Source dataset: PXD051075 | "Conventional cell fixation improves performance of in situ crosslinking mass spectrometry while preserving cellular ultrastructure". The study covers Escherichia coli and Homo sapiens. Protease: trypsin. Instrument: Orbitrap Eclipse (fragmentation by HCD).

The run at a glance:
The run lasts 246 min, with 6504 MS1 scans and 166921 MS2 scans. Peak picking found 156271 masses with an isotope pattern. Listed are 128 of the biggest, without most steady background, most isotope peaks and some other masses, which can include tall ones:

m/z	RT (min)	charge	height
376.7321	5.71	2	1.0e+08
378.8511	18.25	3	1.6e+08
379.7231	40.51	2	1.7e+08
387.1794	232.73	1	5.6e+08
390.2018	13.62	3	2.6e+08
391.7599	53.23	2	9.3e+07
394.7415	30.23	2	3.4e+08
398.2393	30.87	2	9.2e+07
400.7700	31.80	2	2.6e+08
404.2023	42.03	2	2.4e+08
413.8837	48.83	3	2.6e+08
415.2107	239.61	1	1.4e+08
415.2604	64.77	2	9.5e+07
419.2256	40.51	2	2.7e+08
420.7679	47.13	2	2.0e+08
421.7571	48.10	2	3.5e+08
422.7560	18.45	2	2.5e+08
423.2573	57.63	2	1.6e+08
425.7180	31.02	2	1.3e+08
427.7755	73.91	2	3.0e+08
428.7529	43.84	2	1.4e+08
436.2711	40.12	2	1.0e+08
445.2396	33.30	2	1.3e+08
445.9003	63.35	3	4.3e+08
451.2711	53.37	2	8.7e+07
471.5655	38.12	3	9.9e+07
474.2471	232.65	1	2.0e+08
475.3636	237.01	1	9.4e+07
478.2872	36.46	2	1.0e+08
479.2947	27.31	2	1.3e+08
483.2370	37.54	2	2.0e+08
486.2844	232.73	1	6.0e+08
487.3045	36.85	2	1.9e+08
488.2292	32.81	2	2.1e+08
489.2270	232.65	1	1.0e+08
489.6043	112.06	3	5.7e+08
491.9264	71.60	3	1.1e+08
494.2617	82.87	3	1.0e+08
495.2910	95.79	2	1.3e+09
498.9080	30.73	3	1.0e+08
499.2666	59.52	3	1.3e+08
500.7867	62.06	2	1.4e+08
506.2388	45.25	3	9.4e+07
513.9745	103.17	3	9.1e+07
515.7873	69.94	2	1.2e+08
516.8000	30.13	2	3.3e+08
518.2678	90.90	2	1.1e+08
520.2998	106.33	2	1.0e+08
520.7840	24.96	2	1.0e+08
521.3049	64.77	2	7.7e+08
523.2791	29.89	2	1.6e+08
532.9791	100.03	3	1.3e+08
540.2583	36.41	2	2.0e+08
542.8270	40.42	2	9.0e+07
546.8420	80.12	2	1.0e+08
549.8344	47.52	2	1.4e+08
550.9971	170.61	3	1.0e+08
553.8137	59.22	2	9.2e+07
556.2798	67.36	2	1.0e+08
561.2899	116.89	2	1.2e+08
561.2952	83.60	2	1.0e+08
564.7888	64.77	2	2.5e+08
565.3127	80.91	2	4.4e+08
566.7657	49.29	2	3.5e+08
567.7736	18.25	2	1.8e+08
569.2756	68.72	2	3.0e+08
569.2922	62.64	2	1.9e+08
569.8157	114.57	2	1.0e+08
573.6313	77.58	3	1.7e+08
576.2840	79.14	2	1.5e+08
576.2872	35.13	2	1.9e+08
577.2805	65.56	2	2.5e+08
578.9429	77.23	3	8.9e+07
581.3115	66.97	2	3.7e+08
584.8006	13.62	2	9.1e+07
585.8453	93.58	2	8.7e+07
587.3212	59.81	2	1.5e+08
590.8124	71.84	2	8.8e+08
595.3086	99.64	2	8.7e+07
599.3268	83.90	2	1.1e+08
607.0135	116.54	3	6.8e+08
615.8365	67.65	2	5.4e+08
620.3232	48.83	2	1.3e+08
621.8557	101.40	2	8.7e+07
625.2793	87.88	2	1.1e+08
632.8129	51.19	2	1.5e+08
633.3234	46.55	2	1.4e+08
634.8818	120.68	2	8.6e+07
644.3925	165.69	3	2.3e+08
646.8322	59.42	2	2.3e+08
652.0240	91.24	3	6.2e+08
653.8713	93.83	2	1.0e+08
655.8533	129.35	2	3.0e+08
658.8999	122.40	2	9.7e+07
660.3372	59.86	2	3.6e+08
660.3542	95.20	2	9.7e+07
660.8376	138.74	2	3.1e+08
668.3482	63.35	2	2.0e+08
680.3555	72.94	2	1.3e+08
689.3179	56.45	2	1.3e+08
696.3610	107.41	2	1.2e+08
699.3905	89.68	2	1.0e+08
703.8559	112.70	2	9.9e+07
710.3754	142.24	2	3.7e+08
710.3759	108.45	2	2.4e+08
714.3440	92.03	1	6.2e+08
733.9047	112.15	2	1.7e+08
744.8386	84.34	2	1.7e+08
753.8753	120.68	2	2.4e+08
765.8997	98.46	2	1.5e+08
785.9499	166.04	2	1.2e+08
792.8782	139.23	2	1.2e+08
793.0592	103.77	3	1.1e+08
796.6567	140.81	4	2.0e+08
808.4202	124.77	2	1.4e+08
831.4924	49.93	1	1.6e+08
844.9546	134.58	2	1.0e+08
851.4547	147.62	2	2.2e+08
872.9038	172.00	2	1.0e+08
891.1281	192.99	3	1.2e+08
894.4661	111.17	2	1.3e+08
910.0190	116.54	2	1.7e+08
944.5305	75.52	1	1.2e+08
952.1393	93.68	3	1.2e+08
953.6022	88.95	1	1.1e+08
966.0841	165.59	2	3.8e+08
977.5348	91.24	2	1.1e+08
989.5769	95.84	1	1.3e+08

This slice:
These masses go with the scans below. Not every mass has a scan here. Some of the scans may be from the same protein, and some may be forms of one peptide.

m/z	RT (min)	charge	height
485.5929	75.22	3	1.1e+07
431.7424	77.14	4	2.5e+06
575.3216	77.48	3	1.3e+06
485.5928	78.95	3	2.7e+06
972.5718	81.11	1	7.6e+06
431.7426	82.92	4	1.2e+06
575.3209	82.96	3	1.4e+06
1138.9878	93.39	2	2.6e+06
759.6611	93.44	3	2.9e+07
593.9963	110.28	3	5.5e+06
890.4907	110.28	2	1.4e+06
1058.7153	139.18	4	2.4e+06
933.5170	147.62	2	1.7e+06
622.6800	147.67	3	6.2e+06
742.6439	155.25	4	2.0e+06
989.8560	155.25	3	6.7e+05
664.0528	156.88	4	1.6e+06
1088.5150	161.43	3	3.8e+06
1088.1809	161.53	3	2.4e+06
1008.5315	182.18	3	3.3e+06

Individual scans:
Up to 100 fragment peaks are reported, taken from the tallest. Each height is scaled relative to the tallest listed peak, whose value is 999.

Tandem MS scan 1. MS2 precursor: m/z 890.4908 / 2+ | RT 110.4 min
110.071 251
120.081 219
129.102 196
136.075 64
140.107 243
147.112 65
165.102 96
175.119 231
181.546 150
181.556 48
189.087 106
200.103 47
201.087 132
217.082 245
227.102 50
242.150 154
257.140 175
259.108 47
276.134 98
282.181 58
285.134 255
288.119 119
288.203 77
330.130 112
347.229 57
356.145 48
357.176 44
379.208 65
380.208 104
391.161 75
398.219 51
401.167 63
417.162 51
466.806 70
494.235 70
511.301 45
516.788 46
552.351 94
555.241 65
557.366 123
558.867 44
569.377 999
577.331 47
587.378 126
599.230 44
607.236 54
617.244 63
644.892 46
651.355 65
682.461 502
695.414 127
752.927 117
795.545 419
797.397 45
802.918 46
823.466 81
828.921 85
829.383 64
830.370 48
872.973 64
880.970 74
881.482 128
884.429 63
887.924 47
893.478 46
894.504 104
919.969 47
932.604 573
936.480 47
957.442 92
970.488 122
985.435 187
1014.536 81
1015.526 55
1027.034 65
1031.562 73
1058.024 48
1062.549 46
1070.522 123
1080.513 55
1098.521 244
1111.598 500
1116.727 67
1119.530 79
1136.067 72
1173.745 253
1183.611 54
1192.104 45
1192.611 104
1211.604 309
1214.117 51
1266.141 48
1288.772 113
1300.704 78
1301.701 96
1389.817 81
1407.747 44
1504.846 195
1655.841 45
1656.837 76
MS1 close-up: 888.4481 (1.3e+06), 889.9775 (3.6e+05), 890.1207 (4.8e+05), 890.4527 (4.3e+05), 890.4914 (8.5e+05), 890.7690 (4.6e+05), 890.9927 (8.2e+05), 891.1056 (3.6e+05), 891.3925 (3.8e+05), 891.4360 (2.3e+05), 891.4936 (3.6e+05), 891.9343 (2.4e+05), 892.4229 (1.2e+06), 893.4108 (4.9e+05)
Ions assigned:
175.119,y1 +R
288.203,y2 +I
569.377,y4 +PK[+56.0262]
682.461,y5 +L
795.545,y6 +L
932.604,y7 +H
466.806,y7^2
1116.727,y8 +K[+56.0262]
558.867,y8^2
1173.745,y9 +G
587.378,y9^2
1288.772,y10 +D
644.892,y10^2
1389.817,y11 +T
695.414,y11^2
1504.846,y12 +D
752.927,y12^2
276.134,b2 +FQ
391.161,b3 +D
607.236,b5 +TD
985.435,b8 +GK[+56.0262]H
1098.521,b9 +L
1211.604,b10 +L
552.351,y4-17
259.108,b2-17
830.370,b7-18
1080.513,b9-18
957.442,a8
1070.522,a9
1183.611,a10
881.482,precursor-18^2
189.087,DT-28 internal
217.082,DT internal
242.150,GK[+56.0262] internal
282.181,PK[+56.0262] internal
357.176,DGK[+56.0262] internal
379.208,GK[+56.0262]H internal
494.235,DGK[+56.0262]H internal
110.071,imm(H)
120.081,imm(F)
Interpretation: FQDTDGK[+56.0262]HLLPK[+56.0262]IR
Probability: 90%
Also possible: none found
From: 6-phosphogluconate dehydrogenase, decarboxylating (PGD, P52209)

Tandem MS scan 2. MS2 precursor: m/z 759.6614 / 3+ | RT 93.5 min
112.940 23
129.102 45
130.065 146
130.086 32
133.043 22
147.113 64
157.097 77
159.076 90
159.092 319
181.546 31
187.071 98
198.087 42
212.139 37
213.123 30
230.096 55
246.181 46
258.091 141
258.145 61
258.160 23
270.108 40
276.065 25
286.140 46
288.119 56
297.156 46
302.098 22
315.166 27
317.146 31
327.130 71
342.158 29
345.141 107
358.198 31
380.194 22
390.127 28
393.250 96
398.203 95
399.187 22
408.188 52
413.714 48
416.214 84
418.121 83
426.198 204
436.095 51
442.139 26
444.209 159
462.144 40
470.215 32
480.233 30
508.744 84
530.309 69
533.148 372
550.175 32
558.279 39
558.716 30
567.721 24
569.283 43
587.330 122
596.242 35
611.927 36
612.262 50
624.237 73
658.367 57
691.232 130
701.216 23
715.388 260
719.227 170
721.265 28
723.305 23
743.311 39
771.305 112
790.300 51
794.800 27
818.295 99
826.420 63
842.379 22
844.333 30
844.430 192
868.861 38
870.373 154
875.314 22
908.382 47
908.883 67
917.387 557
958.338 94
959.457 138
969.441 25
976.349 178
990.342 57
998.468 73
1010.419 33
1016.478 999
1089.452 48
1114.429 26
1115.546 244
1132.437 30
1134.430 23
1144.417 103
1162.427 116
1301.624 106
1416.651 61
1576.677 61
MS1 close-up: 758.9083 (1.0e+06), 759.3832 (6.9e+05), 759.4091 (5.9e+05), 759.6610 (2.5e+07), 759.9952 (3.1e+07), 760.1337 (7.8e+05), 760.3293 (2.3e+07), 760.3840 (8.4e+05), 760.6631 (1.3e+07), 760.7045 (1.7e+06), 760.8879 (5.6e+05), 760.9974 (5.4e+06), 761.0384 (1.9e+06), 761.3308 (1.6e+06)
Ions assigned:
147.113,y1 +K
246.181,y2 +V
393.250,y3 +F
530.309,y4 +H
587.330,y5 +G
658.367,y6 +A
715.388,y7 +G
358.198,y7^2
844.430,y8 +E
959.457,y9 +D
480.233,y9^2
1016.478,y10 +G
508.744,y10^2
1115.546,y11 +V
558.279,y11^2
1301.624,y12 +W
1416.651,y13 +D
1576.677,y14 +C[+57.0215]
868.861,y15^2 +C[+57.0215]
917.387,y16^2 +P
1010.419,y18^2 +GE
1089.452,y20^2 +GT
157.097,b2 +VG
258.145,b3 +T
315.166,b4 +G
444.209,b5 +E
976.349,b9
1162.427,b10 +W
130.086,y1-17
826.420,y8-18
413.714,y8-18^2
998.468,y10-18
908.382,y16-18^2
297.156,b4-18
426.198,b5-18
958.338,b9-18
1144.417,b10-18
129.102,a2
416.214,a5
1134.430,a10
159.076,GT internal
187.071,GE internal
230.096,PC[+57.0215]-28 internal
258.091,PC[+57.0215] internal
270.108,TGE-18 internal
276.065,C[+57.0215]D internal
288.119,TGE internal
302.098,GDE internal
342.158,GHF internal
345.141,GTGE internal
418.121,PC[+57.0215]C[+57.0215] internal
436.095,C[+57.0215]C[+57.0215]D internal
462.144,C[+57.0215]DW internal
533.148,PC[+57.0215]C[+57.0215]D internal
719.227,PC[+57.0215]C[+57.0215]DW internal
818.295,PC[+57.0215]C[+57.0215]DWV internal
133.043,imm(C(cam))
159.092,imm(W)
908.883,y16-18^2 M+1
Interpretation: VGTGEPC[+57.0215]C[+57.0215]DWVGDEGAGHFVK
Probability: 99%
Also possible: none found
From: 6-phosphogluconate dehydrogenase, decarboxylating (PGD, P52209)

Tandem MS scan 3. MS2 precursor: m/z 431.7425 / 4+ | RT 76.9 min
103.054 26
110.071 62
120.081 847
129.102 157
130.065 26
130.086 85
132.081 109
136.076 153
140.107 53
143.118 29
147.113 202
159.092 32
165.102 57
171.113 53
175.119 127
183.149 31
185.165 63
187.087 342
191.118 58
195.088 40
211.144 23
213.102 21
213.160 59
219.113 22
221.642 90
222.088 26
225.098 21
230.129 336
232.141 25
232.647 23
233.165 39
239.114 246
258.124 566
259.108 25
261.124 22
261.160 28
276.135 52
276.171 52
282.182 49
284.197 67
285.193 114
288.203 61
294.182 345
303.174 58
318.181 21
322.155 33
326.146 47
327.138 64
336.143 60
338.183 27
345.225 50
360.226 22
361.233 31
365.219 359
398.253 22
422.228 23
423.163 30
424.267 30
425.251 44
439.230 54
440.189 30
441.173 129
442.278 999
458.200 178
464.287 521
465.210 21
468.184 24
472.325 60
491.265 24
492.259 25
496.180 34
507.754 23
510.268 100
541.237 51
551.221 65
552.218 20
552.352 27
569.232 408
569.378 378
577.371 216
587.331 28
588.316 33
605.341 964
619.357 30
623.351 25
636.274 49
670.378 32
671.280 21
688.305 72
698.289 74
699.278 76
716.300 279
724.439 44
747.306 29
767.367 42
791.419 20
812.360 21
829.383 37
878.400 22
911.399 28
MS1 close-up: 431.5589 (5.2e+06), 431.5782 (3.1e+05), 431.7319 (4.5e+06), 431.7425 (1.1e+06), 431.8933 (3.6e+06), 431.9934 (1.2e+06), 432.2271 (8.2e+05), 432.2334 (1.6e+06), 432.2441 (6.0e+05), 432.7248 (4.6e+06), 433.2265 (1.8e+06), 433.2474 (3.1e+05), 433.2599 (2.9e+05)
Ions assigned:
175.119,y1 +R
288.203,y2 +I
472.325,y3 +K[+56.0262]
569.378,y4 +P
285.193,y4^2
276.135,b2 +FQ
465.210,b8^2
552.352,y4-17
258.124,b2-18
259.108,b2-17
911.399,b8-18
110.071,imm(H)
120.081,imm(F)
Interpretation: FQDTDGKHLLPK[+56.0262]IR
Probability: 40%
Also possible: none found
From: 6-phosphogluconate dehydrogenase, decarboxylating (PGD, P52209), if the peptide is right

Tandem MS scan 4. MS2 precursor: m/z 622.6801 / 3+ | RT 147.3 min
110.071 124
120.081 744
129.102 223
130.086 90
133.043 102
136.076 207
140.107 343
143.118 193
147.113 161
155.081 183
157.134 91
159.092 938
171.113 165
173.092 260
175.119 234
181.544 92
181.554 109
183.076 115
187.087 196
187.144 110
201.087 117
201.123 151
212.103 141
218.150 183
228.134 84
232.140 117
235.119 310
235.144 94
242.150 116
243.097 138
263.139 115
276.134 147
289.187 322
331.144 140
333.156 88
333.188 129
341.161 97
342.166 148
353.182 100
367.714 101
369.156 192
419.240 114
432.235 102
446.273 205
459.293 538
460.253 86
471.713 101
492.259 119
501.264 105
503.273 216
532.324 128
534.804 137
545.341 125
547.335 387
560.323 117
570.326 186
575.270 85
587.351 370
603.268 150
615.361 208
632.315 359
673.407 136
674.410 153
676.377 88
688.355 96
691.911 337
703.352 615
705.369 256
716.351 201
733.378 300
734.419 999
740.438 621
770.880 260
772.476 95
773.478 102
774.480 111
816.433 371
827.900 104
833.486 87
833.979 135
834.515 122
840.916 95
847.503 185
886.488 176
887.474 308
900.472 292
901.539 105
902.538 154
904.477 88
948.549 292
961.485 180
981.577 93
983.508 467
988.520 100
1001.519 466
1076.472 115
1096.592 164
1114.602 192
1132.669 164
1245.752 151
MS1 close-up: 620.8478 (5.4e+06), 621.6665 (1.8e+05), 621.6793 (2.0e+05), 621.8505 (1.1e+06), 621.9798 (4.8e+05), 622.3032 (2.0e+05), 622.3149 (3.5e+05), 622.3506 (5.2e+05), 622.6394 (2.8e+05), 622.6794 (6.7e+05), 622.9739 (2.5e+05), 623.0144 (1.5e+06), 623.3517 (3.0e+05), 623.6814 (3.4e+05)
Ions assigned:
147.113,y1 +K
218.150,y2 +A
289.187,y3 +A
459.293,y5 +GI
587.351,y6 +Q
734.419,y7 +F
367.714,y7^2
847.503,y8 +I
948.549,y9 +T
1132.669,y10 +K[+56.0262]
1245.752,y11 +I
691.911,y12^2 +H
740.438,y13^2 +P
201.087,b2 +EA
129.102,y1-18
130.086,y1-17
201.123,y2-17
570.326,y6-17
183.076,b2-18
369.156,b3-18
603.268,b5-18
716.351,b6-18
900.472,b7-18
1001.519,b8-18
501.264,b8-18^2
1114.602,b9-18
816.433,b14-17^2
173.092,a2
143.118,GI-28 internal
171.113,GI internal
235.119,PH internal
242.150,GIA internal
276.134,FQ internal
333.156,FQG internal
532.324,PHIK[+56.0262] internal
110.071,imm(H)
120.081,imm(F)
159.092,imm(W)
Interpretation: EAWPHIK[+56.0262]TIFQGIAAK
Probability: 90%
Also possible: none found
From: 6-phosphogluconate dehydrogenase, decarboxylating (PGD, P52209)

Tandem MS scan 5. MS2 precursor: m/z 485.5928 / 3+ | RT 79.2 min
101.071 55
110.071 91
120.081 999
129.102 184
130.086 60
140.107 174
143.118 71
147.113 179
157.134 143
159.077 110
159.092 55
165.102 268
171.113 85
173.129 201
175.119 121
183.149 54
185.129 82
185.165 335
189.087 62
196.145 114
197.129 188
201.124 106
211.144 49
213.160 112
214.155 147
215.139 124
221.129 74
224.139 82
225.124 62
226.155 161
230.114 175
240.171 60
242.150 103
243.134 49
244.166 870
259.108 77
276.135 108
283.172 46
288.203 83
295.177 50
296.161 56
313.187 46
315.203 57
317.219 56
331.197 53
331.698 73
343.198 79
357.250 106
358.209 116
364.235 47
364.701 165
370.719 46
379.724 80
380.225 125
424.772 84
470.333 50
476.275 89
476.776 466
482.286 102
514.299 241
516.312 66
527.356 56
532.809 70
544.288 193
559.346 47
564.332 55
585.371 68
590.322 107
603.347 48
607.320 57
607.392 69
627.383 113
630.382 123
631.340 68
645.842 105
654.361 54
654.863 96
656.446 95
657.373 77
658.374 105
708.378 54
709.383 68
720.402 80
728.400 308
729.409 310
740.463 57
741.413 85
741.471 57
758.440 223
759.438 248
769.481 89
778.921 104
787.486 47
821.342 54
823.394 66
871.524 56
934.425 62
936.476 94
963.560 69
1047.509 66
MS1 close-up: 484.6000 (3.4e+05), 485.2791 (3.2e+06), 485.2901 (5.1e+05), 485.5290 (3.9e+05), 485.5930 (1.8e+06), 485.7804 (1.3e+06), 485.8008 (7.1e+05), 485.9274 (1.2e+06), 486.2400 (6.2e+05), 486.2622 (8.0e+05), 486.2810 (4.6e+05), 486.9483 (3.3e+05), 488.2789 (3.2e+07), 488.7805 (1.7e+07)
Against scan 1, the neutral mass is about 325.21 Da lighter. Recurring here: scan 1's b2. Moved by the same mass, divided by the ion's charge: scan 1's y4 to 244.166 (y2 here), y5 to 357.250 (y3 here), y6 to 470.333 (y4 here), y7 to 607.392 (y5 here), y9^2 to 424.772 (y7^2 here).
Ions assigned:
147.113,y1 +K
244.166,y2 +P
357.250,y3 +L
470.333,y4 +L
607.392,y5 +H
424.772,y7^2 +GK[+56.0262]
963.560,y8 +D
482.286,y8^2
532.809,y9^2 +T
590.322,y10^2 +D
276.135,b2 +FQ
129.102,y1-18
130.086,y1-17
226.155,y2-18
645.842,y11-17^2
259.108,b2-17
364.235,HLL internal
101.071,imm(Q)
110.071,imm(H)
120.081,imm(F)
Interpretation: FQDTDGK[+56.0262]HLLPK
Probability: 90%
Also possible: none found
From: 6-phosphogluconate dehydrogenase, decarboxylating (PGD, P52209)

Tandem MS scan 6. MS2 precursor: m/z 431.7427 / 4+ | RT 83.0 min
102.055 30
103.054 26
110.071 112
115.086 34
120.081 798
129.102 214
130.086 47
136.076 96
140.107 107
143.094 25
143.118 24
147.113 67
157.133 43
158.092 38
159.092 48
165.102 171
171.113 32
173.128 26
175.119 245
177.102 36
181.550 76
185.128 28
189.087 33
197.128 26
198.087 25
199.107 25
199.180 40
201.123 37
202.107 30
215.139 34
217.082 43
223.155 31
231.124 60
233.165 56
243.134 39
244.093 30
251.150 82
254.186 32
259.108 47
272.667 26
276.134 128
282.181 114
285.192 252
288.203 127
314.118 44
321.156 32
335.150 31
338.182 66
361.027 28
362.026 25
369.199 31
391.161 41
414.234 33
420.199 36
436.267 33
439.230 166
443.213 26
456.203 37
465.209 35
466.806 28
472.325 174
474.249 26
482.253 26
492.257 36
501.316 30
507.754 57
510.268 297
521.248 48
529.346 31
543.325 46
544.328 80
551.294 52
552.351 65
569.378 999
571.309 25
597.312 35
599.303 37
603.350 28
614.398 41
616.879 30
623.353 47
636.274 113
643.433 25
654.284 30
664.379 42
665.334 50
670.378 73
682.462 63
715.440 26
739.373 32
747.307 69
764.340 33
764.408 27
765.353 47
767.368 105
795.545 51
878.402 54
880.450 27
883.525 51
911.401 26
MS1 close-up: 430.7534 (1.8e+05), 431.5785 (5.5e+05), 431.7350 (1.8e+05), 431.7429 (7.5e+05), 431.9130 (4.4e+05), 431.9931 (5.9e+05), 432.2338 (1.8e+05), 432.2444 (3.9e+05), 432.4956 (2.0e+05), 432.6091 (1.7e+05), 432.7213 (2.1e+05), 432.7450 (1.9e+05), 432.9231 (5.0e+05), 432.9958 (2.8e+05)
Compared with scan 1, this peptide measures about 56.03 Da lighter. Recurring here: scan 1's b2, b3, y1, y2, y4, y5, y6 and y7^2. Moved by the same mass, divided by the ion's charge: that scan's y10^2 to 616.879.
Ions assigned:
175.119,y1 +R
288.203,y2 +I
472.325,y3 +K[+56.0262]
569.378,y4 +P
285.192,y4^2
682.462,y5 +L
795.545,y6 +L
466.806,y7^2 +H
616.879,y10^2 +DGK
276.134,b2 +FQ
391.161,b3 +D
465.209,b8^2
158.092,y1-17
552.351,y4-17
259.108,b2-17
911.401,b8-18
456.203,b8-18^2
189.087,DT-28 internal
217.082,DT internal
223.155,HL-28 internal
244.093,QD internal
251.150,HL internal
254.186,PK[+56.0262]-28 internal
282.181,PK[+56.0262] internal
436.267,GKHL internal
110.071,imm(H)
120.081,imm(F)
Interpretation: FQDTDGKHLLPK[+56.0262]IR
Probability: 90%
Also possible: none found
From: 6-phosphogluconate dehydrogenase, decarboxylating (PGD, P52209)

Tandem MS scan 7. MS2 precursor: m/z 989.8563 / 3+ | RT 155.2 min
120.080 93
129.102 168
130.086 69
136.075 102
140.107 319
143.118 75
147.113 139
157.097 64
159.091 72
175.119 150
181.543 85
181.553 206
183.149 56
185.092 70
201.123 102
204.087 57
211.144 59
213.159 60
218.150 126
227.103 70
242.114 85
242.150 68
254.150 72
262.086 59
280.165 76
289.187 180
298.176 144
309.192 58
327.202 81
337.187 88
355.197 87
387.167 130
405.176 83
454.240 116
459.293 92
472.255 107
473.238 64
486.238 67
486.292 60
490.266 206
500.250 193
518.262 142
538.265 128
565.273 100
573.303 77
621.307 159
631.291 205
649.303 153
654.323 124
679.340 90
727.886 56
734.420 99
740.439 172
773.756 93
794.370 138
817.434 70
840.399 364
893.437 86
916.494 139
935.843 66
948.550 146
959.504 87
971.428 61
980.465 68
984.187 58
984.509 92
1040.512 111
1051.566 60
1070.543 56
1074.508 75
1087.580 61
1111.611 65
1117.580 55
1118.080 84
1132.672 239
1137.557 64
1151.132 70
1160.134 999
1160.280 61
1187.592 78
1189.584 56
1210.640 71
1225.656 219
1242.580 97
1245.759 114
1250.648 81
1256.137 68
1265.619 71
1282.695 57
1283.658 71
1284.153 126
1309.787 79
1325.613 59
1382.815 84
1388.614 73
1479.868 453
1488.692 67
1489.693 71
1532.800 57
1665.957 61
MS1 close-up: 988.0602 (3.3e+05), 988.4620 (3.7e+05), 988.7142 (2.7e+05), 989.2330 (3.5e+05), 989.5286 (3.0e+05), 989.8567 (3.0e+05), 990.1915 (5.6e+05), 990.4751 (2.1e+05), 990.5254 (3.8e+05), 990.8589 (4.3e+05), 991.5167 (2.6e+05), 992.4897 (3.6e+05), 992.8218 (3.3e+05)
Compared with scan 4, this peptide measures about 1101.53 Da heavier. Recurring here: scan 4's y2, y3, y5, y7, y9, y10, y11 and y13^2.
Ions assigned:
147.113,y1 +K
218.150,y2 +A
289.187,y3 +A
459.293,y5 +GI
734.420,y7 +FQ
948.550,y9 +TI
1132.672,y10 +K[+56.0262]
1245.759,y11 +I
1382.815,y12 +H
1479.868,y13 +P
740.439,y13^2
1665.957,y14 +W
1111.611,y20^2
1160.134,y21^2 +P
1225.656,y22^2 +M
916.494,y25^3 +PSL
405.176,b4
518.262,b5 +L
649.303,b6 +M
1488.692,b14
1117.580,b20^2
1283.658,b23^2 +FQG
129.102,y1-18
130.086,y1-17
201.123,y2-17
1151.132,y21-18^2
387.167,b4-18
500.250,b5-18
631.291,b6-18
490.266,a5
621.307,a6
984.187,precursor-17^3
157.097,PS-28 internal
185.092,PS internal
242.114,GPS internal
242.150,GIA internal
280.165,PSL-18 internal
298.176,PSL internal
355.197,GPSL internal
454.240,PGGNK internal
120.080,imm(F)
136.075,imm(Y)
159.091,imm(W)
1118.080,b20^2 M+1
1284.153,b23^2 M+1
1489.693,b14 M+1
Interpretation: YGPSLMPGGNKEAWPHIK[+56.0262]TIFQGIAAK
Probability: 90%
Also possible: none found
From: 6-phosphogluconate dehydrogenase, decarboxylating (PGD, P52209)

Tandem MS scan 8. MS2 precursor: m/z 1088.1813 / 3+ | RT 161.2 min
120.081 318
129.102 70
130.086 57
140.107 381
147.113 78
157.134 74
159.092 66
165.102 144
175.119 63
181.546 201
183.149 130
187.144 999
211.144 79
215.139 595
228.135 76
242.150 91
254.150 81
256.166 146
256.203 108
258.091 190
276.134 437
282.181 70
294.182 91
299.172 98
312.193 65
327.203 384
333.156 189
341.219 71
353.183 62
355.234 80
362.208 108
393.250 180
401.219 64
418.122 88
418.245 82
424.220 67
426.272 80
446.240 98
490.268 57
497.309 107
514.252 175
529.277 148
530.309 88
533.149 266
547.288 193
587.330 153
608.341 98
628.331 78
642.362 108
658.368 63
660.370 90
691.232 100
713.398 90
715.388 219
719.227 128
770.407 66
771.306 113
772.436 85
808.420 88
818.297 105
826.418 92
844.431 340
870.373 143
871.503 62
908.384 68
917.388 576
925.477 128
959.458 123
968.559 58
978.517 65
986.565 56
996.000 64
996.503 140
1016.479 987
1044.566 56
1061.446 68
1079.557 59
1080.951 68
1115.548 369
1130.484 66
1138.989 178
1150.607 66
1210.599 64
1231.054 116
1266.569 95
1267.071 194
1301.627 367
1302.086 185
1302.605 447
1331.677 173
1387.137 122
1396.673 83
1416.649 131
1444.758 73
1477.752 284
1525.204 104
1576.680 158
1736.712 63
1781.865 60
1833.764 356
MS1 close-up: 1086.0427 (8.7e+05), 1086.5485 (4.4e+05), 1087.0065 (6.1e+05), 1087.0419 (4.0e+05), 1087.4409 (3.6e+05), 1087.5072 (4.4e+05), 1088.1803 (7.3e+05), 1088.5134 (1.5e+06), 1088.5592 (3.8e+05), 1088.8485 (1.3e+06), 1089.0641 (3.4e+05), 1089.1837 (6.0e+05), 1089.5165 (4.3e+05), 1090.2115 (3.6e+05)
Compared with scan 2, this peptide measures about 985.56 Da heavier. The peaks in common include scan 2's y8, y9, y10, y11, y12, y13, y14 and y16^2.
Ions assigned:
147.113,y1 +K
393.250,y3 +FV
530.309,y4 +H
587.330,y5 +G
658.368,y6 +A
715.388,y7 +G
844.431,y8 +E
959.458,y9 +D
1016.479,y10 +G
1115.548,y11 +V
1301.627,y12 +W
1416.649,y13 +D
1576.680,y14 +C[+57.0215]
1736.712,y15 +C[+57.0215]
1833.764,y16 +P
917.388,y16^2
1138.989,y21^2
1231.054,y22^2 +K[+56.0262]
1266.569,y23^2 +A
1302.086,y24^2 +A
1387.137,y26^2 +GI
215.139,b2 +TI
362.208,b3 +F
490.268,b4 +Q
547.288,b5 +G
660.370,b6 +I
986.565,b9 +AAK[+56.0262]
129.102,y1-18
130.086,y1-17
826.418,y8-18
908.384,y16-18^2
1130.484,y21-17^2
529.277,b5-18
642.362,b6-18
713.398,b7-18
968.559,b9-18
187.144,a2
242.150,GIA internal
256.166,AK[+56.0262] internal
258.091,PC[+57.0215] internal
276.134,FQ internal
299.172,QGI internal
327.203,AAK[+56.0262] internal
333.156,FQG internal
341.219,K[+56.0262]VG internal
355.234,AK[+56.0262]V internal
418.122,PC[+57.0215]C[+57.0215] internal
426.272,AAK[+56.0262]V internal
446.240,IFQG internal
533.149,PC[+57.0215]C[+57.0215]D internal
719.227,PC[+57.0215]C[+57.0215]DW internal
818.297,PC[+57.0215]C[+57.0215]DWV internal
120.081,imm(F)
159.092,imm(W)
1267.071,y23^2 M+1
Interpretation: TIFQGIAAK[+56.0262]VGTGEPC[+57.0215]C[+57.0215]DWVGDEGAGHFVK
Probability: 90%
Also possible: none found
From: 6-phosphogluconate dehydrogenase, decarboxylating (PGD, P52209)

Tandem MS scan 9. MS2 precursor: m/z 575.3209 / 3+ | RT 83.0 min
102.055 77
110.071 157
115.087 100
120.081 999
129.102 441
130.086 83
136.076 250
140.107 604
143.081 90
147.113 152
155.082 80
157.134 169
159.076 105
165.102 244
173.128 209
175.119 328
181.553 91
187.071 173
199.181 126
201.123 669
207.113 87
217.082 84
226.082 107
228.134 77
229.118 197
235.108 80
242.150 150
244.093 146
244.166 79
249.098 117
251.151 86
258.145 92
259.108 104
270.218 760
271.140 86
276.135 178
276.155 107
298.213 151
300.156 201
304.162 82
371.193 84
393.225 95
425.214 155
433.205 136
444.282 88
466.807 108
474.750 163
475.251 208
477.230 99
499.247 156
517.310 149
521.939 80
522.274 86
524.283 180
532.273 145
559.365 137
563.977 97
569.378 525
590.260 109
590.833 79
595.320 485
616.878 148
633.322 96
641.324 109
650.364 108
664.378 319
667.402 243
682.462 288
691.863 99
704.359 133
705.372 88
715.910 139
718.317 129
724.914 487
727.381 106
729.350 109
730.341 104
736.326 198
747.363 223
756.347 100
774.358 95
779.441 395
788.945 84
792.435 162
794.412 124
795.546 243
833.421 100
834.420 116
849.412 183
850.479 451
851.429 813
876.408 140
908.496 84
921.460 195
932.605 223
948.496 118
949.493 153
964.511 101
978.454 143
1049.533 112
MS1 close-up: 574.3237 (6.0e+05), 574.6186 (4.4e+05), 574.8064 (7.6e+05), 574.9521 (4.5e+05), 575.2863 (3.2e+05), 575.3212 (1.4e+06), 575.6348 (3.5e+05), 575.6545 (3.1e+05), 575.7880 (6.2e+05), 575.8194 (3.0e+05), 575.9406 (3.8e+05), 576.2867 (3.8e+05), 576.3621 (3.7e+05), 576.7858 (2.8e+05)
Same neutral mass as scan 6, in a different charge state and at about the same time. Recurring here: scan 6's b2, y1, y4, y5, y6, y7^2 and y10^2.
Ions assigned:
175.119,y1 +R
569.378,y4 +PK[+56.0262]I
682.462,y5 +L
795.546,y6 +L
932.605,y7 +H
466.807,y7^2
559.365,y9^2 +GK
616.878,y10^2 +D
667.402,y11^2 +T
724.914,y12^2 +D
788.945,y13^2 +Q
276.135,b2 +FQ
715.910,y12-18^2
259.108,b2-17
110.071,imm(H)
120.081,imm(F)
Interpretation: FQDTDGKHLLPK[+56.0262]IR
Probability: 85%
Also possible: none found
From: 6-phosphogluconate dehydrogenase, decarboxylating (PGD, P52209)

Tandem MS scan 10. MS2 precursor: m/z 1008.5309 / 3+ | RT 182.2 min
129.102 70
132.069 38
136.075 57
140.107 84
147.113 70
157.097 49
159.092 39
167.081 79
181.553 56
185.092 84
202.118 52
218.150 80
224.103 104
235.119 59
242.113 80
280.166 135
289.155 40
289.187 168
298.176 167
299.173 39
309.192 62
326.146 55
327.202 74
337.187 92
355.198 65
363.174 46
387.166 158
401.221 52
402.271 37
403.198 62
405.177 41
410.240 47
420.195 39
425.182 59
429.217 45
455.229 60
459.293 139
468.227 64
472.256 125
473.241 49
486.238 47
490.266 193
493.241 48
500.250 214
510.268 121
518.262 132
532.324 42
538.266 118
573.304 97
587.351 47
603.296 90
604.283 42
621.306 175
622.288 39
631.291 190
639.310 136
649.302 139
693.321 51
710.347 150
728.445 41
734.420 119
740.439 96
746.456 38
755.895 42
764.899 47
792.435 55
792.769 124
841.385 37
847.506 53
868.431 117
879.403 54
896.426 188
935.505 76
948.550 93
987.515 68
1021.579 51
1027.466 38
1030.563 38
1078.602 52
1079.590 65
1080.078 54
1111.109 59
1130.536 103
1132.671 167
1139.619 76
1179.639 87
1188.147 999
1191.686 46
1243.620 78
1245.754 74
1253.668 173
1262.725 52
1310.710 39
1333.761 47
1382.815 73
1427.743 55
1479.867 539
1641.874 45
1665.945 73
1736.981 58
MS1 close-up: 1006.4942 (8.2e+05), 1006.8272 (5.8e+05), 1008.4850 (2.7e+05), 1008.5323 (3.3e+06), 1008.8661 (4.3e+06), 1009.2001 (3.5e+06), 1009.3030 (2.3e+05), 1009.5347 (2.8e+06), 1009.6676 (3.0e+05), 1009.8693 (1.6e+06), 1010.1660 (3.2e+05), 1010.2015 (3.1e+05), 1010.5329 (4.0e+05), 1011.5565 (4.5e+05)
Against scan 7, this peptide measures about 56.02 Da heavier. Recurring here: that scan's y7, y9, y10, y11, y12, y13, y13^2 and y14. Shifted by that mass, divided by the ion's charge: scan 7's y20^2 to 1139.619, y21^2 to 1188.147, y22^2 to 1253.668.
Ions assigned:
147.113,y1 +K
218.150,y2 +A
289.187,y3 +A
402.271,y4 +I
459.293,y5 +G
587.351,y6 +Q
734.420,y7 +F
847.506,y8 +I
948.550,y9 +T
1132.671,y10 +K[+56.0262]
1245.754,y11 +I
1382.815,y12 +H
1479.867,y13 +P
740.439,y13^2
1665.945,y14 +W
1736.981,y15 +A
1111.109,y19^2
1139.619,y20^2 +G
1188.147,y21^2 +P
1253.668,y22^2 +M
405.177,b4
518.262,b5 +L
649.302,b6 +M
129.102,y1-18
1179.639,y21-17^2
387.166,b4-18
500.250,b5-18
631.291,b6-18
490.266,a5
621.306,a6
157.097,PS-28 internal
167.081,PS-18 internal
185.092,PS internal
224.103,GPS-18 internal
235.119,PH internal
242.113,GPS internal
280.166,PSL-18 internal
298.176,PSL internal
299.173,NK[+56.0262] internal
326.146,PGGN internal
355.198,GPSL internal
429.217,PSLM internal
510.268,PGGNK[+56.0262] internal
532.324,PHIK[+56.0262] internal
639.310,PGGNK[+56.0262]E internal
746.456,PHIK[+56.0262]TI internal
136.075,imm(Y)
159.092,imm(W)
Interpretation: YGPSLMPGGNK[+56.0262]EAWPHIK[+56.0262]TIFQGIAAK
Probability: 90%
Also possible: none found
From: 6-phosphogluconate dehydrogenase, decarboxylating (PGD, P52209)

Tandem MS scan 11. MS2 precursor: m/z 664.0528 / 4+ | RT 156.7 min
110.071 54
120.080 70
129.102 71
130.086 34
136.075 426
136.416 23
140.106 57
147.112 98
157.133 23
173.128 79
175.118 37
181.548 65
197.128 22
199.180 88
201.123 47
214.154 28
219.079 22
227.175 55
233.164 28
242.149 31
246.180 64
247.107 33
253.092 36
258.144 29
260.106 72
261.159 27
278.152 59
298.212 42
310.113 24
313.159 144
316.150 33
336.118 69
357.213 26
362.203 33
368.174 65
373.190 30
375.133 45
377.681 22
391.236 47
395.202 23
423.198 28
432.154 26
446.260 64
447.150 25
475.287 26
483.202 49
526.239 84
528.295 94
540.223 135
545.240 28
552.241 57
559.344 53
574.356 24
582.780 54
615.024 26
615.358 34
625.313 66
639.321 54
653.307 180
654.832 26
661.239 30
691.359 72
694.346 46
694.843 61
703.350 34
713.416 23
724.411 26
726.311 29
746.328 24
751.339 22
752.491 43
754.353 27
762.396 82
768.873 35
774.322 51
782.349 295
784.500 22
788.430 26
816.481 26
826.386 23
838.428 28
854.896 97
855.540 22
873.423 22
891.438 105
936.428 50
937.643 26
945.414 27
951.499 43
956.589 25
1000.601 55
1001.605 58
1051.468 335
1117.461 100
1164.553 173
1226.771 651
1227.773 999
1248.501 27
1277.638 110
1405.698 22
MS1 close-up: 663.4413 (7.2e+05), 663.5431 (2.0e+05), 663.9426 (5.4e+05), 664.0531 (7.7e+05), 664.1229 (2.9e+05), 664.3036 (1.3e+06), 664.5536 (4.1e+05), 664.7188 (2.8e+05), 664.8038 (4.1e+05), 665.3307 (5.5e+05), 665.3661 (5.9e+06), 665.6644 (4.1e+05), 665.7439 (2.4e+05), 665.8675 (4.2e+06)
Ions assigned:
147.112,y1 +K
278.152,y2 +M
391.236,y3 +L
528.295,y4 +H
691.359,y5 +Y
762.396,y6 +A
891.438,y7 +E
1051.468,y8 +C[+57.0215]
526.239,y8^2
1164.553,y9 +I
582.780,y9^2
1277.638,y10 +L
639.321,y10^2
1405.698,y11 +Q
703.350,y11^2
768.873,y12^2 +M
826.386,y13^2 +D
854.896,y14^2 +G
936.428,y15^2 +Y
368.174,b3 +MVH
483.202,b4 +N[+0.9840]
540.223,b5 +G
653.307,b6 +I
782.349,b7 +E
945.414,b8 +Y
1117.461,b10 +GD
1248.501,b11 +M
129.102,y1-18
130.086,y1-17
373.190,y6-17^2
873.423,y7-18
694.346,y11-18^2
694.843,y11-17^2
625.313,a6
754.353,a7
199.180,LI-28 internal
214.154,QL-28 internal
227.175,LI internal
242.149,QL internal
253.092,HN[+0.9840] internal
260.106,MQ internal
310.113,HN[+0.9840]G internal
336.118,YGD internal
375.133,DMQ internal
423.198,HN[+0.9840]GI internal
432.154,GDMQ internal
110.071,imm(H)
136.075,imm(Y)
Interpretation: MVHN[+0.9840]GIEYGDMQLIC[+57.0215]EAYHLMK
Probability: 98%
Also possible: none found
From: 6-phosphogluconate dehydrogenase, decarboxylating (PGD, P52209)

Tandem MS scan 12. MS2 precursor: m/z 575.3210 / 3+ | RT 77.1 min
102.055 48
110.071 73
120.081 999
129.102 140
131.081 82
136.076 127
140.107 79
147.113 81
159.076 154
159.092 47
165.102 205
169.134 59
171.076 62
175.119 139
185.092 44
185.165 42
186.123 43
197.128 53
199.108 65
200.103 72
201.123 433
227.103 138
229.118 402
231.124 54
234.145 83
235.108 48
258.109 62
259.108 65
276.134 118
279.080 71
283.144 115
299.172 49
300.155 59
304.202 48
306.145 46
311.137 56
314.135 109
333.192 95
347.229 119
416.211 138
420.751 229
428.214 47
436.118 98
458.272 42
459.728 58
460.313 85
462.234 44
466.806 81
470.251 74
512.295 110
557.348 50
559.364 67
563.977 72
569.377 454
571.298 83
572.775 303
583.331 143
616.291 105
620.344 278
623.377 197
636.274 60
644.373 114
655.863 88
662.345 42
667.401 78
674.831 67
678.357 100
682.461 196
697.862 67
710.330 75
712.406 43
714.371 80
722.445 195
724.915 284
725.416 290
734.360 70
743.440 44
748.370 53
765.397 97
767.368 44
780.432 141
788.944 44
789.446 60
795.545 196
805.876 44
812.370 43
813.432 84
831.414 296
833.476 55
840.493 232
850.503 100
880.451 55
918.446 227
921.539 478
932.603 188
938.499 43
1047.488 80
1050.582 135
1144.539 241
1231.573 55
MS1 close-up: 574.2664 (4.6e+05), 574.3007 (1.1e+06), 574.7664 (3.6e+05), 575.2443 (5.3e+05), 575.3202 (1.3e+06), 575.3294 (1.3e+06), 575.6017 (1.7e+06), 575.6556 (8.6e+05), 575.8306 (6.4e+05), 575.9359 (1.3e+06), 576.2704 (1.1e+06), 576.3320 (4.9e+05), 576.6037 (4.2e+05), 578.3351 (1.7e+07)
The same precursor as scan 9, but 6 min earlier. Shared peaks include scan 9's y5, y6, y7, y7^2, y9^2, y11^2, y12^2 and y13^2.
Ions assigned:
175.119,y1 +R
569.377,y4 +PK[+56.0262]I
682.461,y5 +L
795.545,y6 +L
932.603,y7 +H
466.806,y7^2
559.364,y9^2 +GK
667.401,y11^2 +TD
724.915,y12^2 +D
788.944,y13^2 +Q
276.134,b2 +FQ
780.432,y13-17^2
259.108,b2-17
110.071,imm(H)
120.081,imm(F)
725.416,y12^2 M+1
789.446,y13^2 M+1
Interpretation: FQDTDGKHLLPK[+56.0262]IR
Probability: 85%
Also possible: none found
From: 6-phosphogluconate dehydrogenase, decarboxylating (PGD, P52209)

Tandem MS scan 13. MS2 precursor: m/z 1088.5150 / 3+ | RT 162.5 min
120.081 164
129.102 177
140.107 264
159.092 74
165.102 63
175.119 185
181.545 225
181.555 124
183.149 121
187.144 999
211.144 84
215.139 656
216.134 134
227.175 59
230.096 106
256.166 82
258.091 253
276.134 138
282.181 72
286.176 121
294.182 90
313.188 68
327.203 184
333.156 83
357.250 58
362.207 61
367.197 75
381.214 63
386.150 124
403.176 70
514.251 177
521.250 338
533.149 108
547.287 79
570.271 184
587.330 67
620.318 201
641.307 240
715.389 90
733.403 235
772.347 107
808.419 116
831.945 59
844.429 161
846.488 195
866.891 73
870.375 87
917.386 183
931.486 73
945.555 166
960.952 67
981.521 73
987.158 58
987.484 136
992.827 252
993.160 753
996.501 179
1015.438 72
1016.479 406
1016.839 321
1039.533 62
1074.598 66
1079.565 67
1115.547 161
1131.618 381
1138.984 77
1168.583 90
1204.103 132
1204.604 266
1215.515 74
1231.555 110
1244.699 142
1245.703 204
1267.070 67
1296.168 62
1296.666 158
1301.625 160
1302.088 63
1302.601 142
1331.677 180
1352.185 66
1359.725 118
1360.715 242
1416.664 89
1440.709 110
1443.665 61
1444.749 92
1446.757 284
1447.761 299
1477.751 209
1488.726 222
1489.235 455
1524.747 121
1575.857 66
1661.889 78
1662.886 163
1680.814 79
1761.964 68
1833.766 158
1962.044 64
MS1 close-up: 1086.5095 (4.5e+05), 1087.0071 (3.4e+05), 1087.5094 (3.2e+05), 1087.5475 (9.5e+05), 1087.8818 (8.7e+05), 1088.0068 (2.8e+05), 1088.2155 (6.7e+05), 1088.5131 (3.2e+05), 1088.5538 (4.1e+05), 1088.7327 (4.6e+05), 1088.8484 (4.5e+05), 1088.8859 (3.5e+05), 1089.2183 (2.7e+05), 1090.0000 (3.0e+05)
Compared with scan 8, this peptide measures about 1.00 Da heavier. Recurring here: scan 8's y8, y10, y11, y12, y13, y16, y16^2 and y21^2. Moved by the same mass, divided by the ion's charge: that scan's y22^2 to 1231.555, y23^2 to 1267.070.
Ions assigned:
587.330,y5
715.389,y7 +GA
844.429,y8 +E
1016.479,y10 +GD
1115.547,y11 +V
1301.625,y12 +W
1416.664,y13 +D
1833.766,y16 +PC[+57.0215]C[+57.0215]
917.386,y16^2
1138.984,y21^2
1231.555,y22^2 +K[+57.0215]
1267.070,y23^2 +A
215.139,b2 +TI
362.207,b3 +F
547.287,b5 +QG
1244.699,b12
129.102,y1-18
187.144,a2
256.166,IAA internal
313.188,GIAA internal
333.156,FQG internal
533.149,PC[+57.0215]C[+57.0215]D internal
120.081,imm(F)
159.092,imm(W)
1245.703,b12 M+1
Interpretation: TIFQGIAAK[+57.0215]VGTGEPC[+57.0215]C[+57.0215]DWVGDEGAGHFVK
Probability: 85%
Also possible: none found
From: 6-phosphogluconate dehydrogenase, decarboxylating (PGD, P52209)

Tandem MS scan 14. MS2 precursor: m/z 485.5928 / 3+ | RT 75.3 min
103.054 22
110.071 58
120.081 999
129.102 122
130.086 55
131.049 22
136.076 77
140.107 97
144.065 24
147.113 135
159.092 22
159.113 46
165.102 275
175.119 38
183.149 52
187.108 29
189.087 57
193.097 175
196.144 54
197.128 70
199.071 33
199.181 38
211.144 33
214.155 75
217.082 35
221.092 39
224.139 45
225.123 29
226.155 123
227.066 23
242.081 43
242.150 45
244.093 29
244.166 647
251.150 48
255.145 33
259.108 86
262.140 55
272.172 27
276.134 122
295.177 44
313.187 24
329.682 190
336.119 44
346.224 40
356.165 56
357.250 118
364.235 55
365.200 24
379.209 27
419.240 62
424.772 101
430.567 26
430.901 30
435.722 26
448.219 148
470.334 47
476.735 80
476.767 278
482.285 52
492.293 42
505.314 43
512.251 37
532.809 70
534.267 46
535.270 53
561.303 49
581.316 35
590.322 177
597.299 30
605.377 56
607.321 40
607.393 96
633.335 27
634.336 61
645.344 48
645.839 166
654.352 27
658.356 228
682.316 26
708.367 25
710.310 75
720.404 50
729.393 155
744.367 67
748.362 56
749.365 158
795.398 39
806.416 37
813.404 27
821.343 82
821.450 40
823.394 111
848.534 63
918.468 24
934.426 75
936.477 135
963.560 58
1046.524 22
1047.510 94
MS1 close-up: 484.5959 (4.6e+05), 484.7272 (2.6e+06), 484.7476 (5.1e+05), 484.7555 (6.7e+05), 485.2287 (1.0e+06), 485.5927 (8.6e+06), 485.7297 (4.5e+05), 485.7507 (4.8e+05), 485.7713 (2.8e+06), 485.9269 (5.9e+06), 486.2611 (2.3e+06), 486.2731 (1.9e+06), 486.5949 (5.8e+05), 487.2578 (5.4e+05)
The same precursor as scan 5, but 4 min earlier. The peaks in common include that scan's y3, y4, y5, y7^2, y8, y8^2, y9^2 and y10^2.
Ions assigned:
147.113,y1 +K
244.166,y2 +P
357.250,y3 +L
470.334,y4 +L
607.393,y5 +H
848.534,y7 +GK[+56.0262]
424.772,y7^2
963.560,y8 +D
482.285,y8^2
532.809,y9^2 +T
590.322,y10^2 +D
654.352,y11^2 +Q
276.134,b2 +FQ
129.102,y1-18
130.086,y1-17
226.155,y2-18
581.316,y10-18^2
645.344,y11-18^2
259.108,b2-17
597.299,b10-18^2
364.235,HLL internal
379.209,GK[+56.0262]H internal
492.293,GK[+56.0262]HL internal
110.071,imm(H)
120.081,imm(F)
Interpretation: FQDTDGK[+56.0262]HLLPK
Probability: 90%
Also possible: none found
From: 6-phosphogluconate dehydrogenase, decarboxylating (PGD, P52209)

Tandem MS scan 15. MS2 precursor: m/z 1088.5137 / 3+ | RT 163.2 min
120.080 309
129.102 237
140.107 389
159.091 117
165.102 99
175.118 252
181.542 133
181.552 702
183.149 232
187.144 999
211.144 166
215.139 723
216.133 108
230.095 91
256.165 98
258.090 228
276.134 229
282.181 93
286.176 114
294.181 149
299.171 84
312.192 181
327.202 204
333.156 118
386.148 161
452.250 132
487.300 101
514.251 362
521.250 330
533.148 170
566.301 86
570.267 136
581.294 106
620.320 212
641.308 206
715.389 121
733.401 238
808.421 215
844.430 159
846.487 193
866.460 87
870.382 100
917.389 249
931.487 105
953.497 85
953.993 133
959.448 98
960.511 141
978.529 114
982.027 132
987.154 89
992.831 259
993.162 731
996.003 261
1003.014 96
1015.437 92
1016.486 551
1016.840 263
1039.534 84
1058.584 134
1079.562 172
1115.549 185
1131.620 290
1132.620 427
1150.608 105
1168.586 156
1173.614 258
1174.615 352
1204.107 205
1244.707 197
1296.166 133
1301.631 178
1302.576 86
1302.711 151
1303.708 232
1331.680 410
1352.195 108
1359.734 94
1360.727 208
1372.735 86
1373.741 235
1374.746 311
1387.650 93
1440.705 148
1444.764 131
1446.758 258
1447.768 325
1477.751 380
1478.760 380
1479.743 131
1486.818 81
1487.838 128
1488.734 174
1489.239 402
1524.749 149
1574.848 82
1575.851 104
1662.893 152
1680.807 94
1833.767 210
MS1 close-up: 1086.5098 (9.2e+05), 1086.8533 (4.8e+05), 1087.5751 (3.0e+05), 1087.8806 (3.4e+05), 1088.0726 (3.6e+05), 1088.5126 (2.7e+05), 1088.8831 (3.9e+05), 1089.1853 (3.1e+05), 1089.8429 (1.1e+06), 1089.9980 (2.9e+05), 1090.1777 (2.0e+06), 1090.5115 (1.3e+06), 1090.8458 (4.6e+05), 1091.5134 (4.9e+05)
Ions assigned:
715.389,y7
844.430,y8 +E
959.448,y9 +D
1016.486,y10 +G
1115.549,y11 +V
1301.631,y12 +W
1833.767,y16
917.389,y16^2
1302.576,y24^2
1387.650,y26^2 +GI
215.139,b2 +TI
1244.707,b12
129.102,y1-18
187.144,a2
256.165,IAA internal
299.171,QGI internal
333.156,FQG internal
533.148,PC[+57.0215]C[+57.0215]D internal
120.080,imm(F)
159.091,imm(W)
Interpretation: TIFQGIAAK[+57.0215]VGTGEPC[+57.0215]C[+57.0215]DWVGDEGAGHFVK
Probability: 35%
Also possible: none found
From: 6-phosphogluconate dehydrogenase, decarboxylating (PGD, P52209), if the peptide is right

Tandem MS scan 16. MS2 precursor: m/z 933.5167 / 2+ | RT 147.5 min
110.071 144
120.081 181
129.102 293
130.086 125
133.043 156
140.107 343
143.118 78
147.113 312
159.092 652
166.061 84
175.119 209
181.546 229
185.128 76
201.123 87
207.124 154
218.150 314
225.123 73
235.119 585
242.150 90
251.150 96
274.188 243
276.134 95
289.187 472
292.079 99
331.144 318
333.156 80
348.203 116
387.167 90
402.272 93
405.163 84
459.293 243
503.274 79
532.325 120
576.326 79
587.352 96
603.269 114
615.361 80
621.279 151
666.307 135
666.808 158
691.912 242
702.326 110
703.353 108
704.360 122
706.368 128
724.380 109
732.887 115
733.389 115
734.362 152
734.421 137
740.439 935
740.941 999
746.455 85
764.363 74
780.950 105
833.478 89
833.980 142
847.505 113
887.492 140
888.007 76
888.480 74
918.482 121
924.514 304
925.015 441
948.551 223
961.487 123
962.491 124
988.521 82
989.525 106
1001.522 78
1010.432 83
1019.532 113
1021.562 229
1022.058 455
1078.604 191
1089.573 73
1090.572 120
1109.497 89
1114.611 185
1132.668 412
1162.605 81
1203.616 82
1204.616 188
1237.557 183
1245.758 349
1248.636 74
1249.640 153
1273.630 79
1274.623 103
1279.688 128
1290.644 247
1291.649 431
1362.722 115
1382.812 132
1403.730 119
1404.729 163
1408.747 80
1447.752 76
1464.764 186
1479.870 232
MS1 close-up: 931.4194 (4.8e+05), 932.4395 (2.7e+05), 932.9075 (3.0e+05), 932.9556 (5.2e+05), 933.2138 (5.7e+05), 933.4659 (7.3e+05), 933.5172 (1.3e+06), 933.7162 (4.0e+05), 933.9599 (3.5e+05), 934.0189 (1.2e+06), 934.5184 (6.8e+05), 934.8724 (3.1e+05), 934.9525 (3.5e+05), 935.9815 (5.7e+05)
The same neutral mass as scan 4, at another charge and at about the same time. The peaks in common include scan 4's y6, y7, y8, y9, y10, y11, y12^2 and y13^2.
Ions assigned:
147.113,y1 +K
218.150,y2 +A
289.187,y3 +A
402.272,y4 +I
459.293,y5 +G
587.352,y6 +Q
734.421,y7 +F
847.505,y8 +I
948.551,y9 +T
1132.668,y10 +K[+56.0262]
1245.758,y11 +I
1382.812,y12 +H
691.912,y12^2
1479.870,y13 +P
740.439,y13^2
833.478,y14^2 +W
387.167,b3 +EAW
621.279,b5 +PH
734.362,b6 +I
918.482,b7 +K[+56.0262]
1019.532,b8 +T
1279.688,b10 +IF
1464.764,b12 +QG
732.887,b12^2
129.102,y1-18
130.086,y1-17
201.123,y2-17
603.269,b5-18
1001.522,b8-18
1114.611,b9-18
706.368,a6
924.514,precursor-18^2
185.128,IA internal
207.124,PH-28 internal
235.119,PH internal
242.150,GIA internal
251.150,HI internal
276.134,FQ internal
333.156,FQG internal
348.203,PHI internal
532.325,PHIK[+56.0262] internal
746.455,PHIK[+56.0262]TI internal
110.071,imm(H)
120.081,imm(F)
159.092,imm(W)
733.389,b12^2 M+1
740.941,y13^2 M+1
833.980,y14^2 M+1
925.015,precursor-18^2 M+1
Interpretation: EAWPHIK[+56.0262]TIFQGIAAK
Probability: 90%
Also possible: none found
From: 6-phosphogluconate dehydrogenase, decarboxylating (PGD, P52209)

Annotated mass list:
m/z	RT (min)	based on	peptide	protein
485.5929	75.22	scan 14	FQDTDGK[+56.0262]HLLPK	PGD
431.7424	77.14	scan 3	FQDTDGKHLLPK[+56.0262]IR (only a guess)	PGD, if the peptide is right
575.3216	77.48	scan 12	FQDTDGKHLLPK[+56.0262]IR	PGD
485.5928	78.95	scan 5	FQDTDGK[+56.0262]HLLPK	PGD
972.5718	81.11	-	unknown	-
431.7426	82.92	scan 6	FQDTDGKHLLPK[+56.0262]IR	PGD
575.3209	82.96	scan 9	FQDTDGKHLLPK[+56.0262]IR	PGD
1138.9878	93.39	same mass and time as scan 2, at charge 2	VGTGEPC[+57.0215]C[+57.0215]DWVGDEGAGHFVK	PGD
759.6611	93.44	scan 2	VGTGEPC[+57.0215]C[+57.0215]DWVGDEGAGHFVK	PGD
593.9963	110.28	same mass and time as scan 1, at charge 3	FQDTDGK[+56.0262]HLLPK[+56.0262]IR	PGD
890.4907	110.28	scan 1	FQDTDGK[+56.0262]HLLPK[+56.0262]IR	PGD
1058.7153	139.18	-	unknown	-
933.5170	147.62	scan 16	EAWPHIK[+56.0262]TIFQGIAAK	PGD
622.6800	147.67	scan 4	EAWPHIK[+56.0262]TIFQGIAAK	PGD
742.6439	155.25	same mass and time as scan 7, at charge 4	YGPSLMPGGNKEAWPHIK[+56.0262]TIFQGIAAK	PGD
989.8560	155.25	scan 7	YGPSLMPGGNKEAWPHIK[+56.0262]TIFQGIAAK	PGD
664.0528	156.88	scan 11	MVHN[+0.9840]GIEYGDMQLIC[+57.0215]EAYHLMK	PGD
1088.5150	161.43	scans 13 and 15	TIFQGIAAK[+57.0215]VGTGEPC[+57.0215]C[+57.0215]DWVGDEGAGHFVK	PGD
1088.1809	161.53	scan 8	TIFQGIAAK[+56.0262]VGTGEPC[+57.0215]C[+57.0215]DWVGDEGAGHFVK	PGD
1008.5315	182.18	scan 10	YGPSLMPGGNK[+56.0262]EAWPHIK[+56.0262]TIFQGIAAK	PGD

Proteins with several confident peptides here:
- Scans 1, 2, 4, 5, 6, 7, 8, 9, 10, 11, 12, 13, 14 and 16: 7 peptides of 6-phosphogluconate dehydrogenase, decarboxylating (PGD, P52209). These scans cover residues 137-206 and 242-255 of its 483 residues. Scans 3 and 15 may belong here too.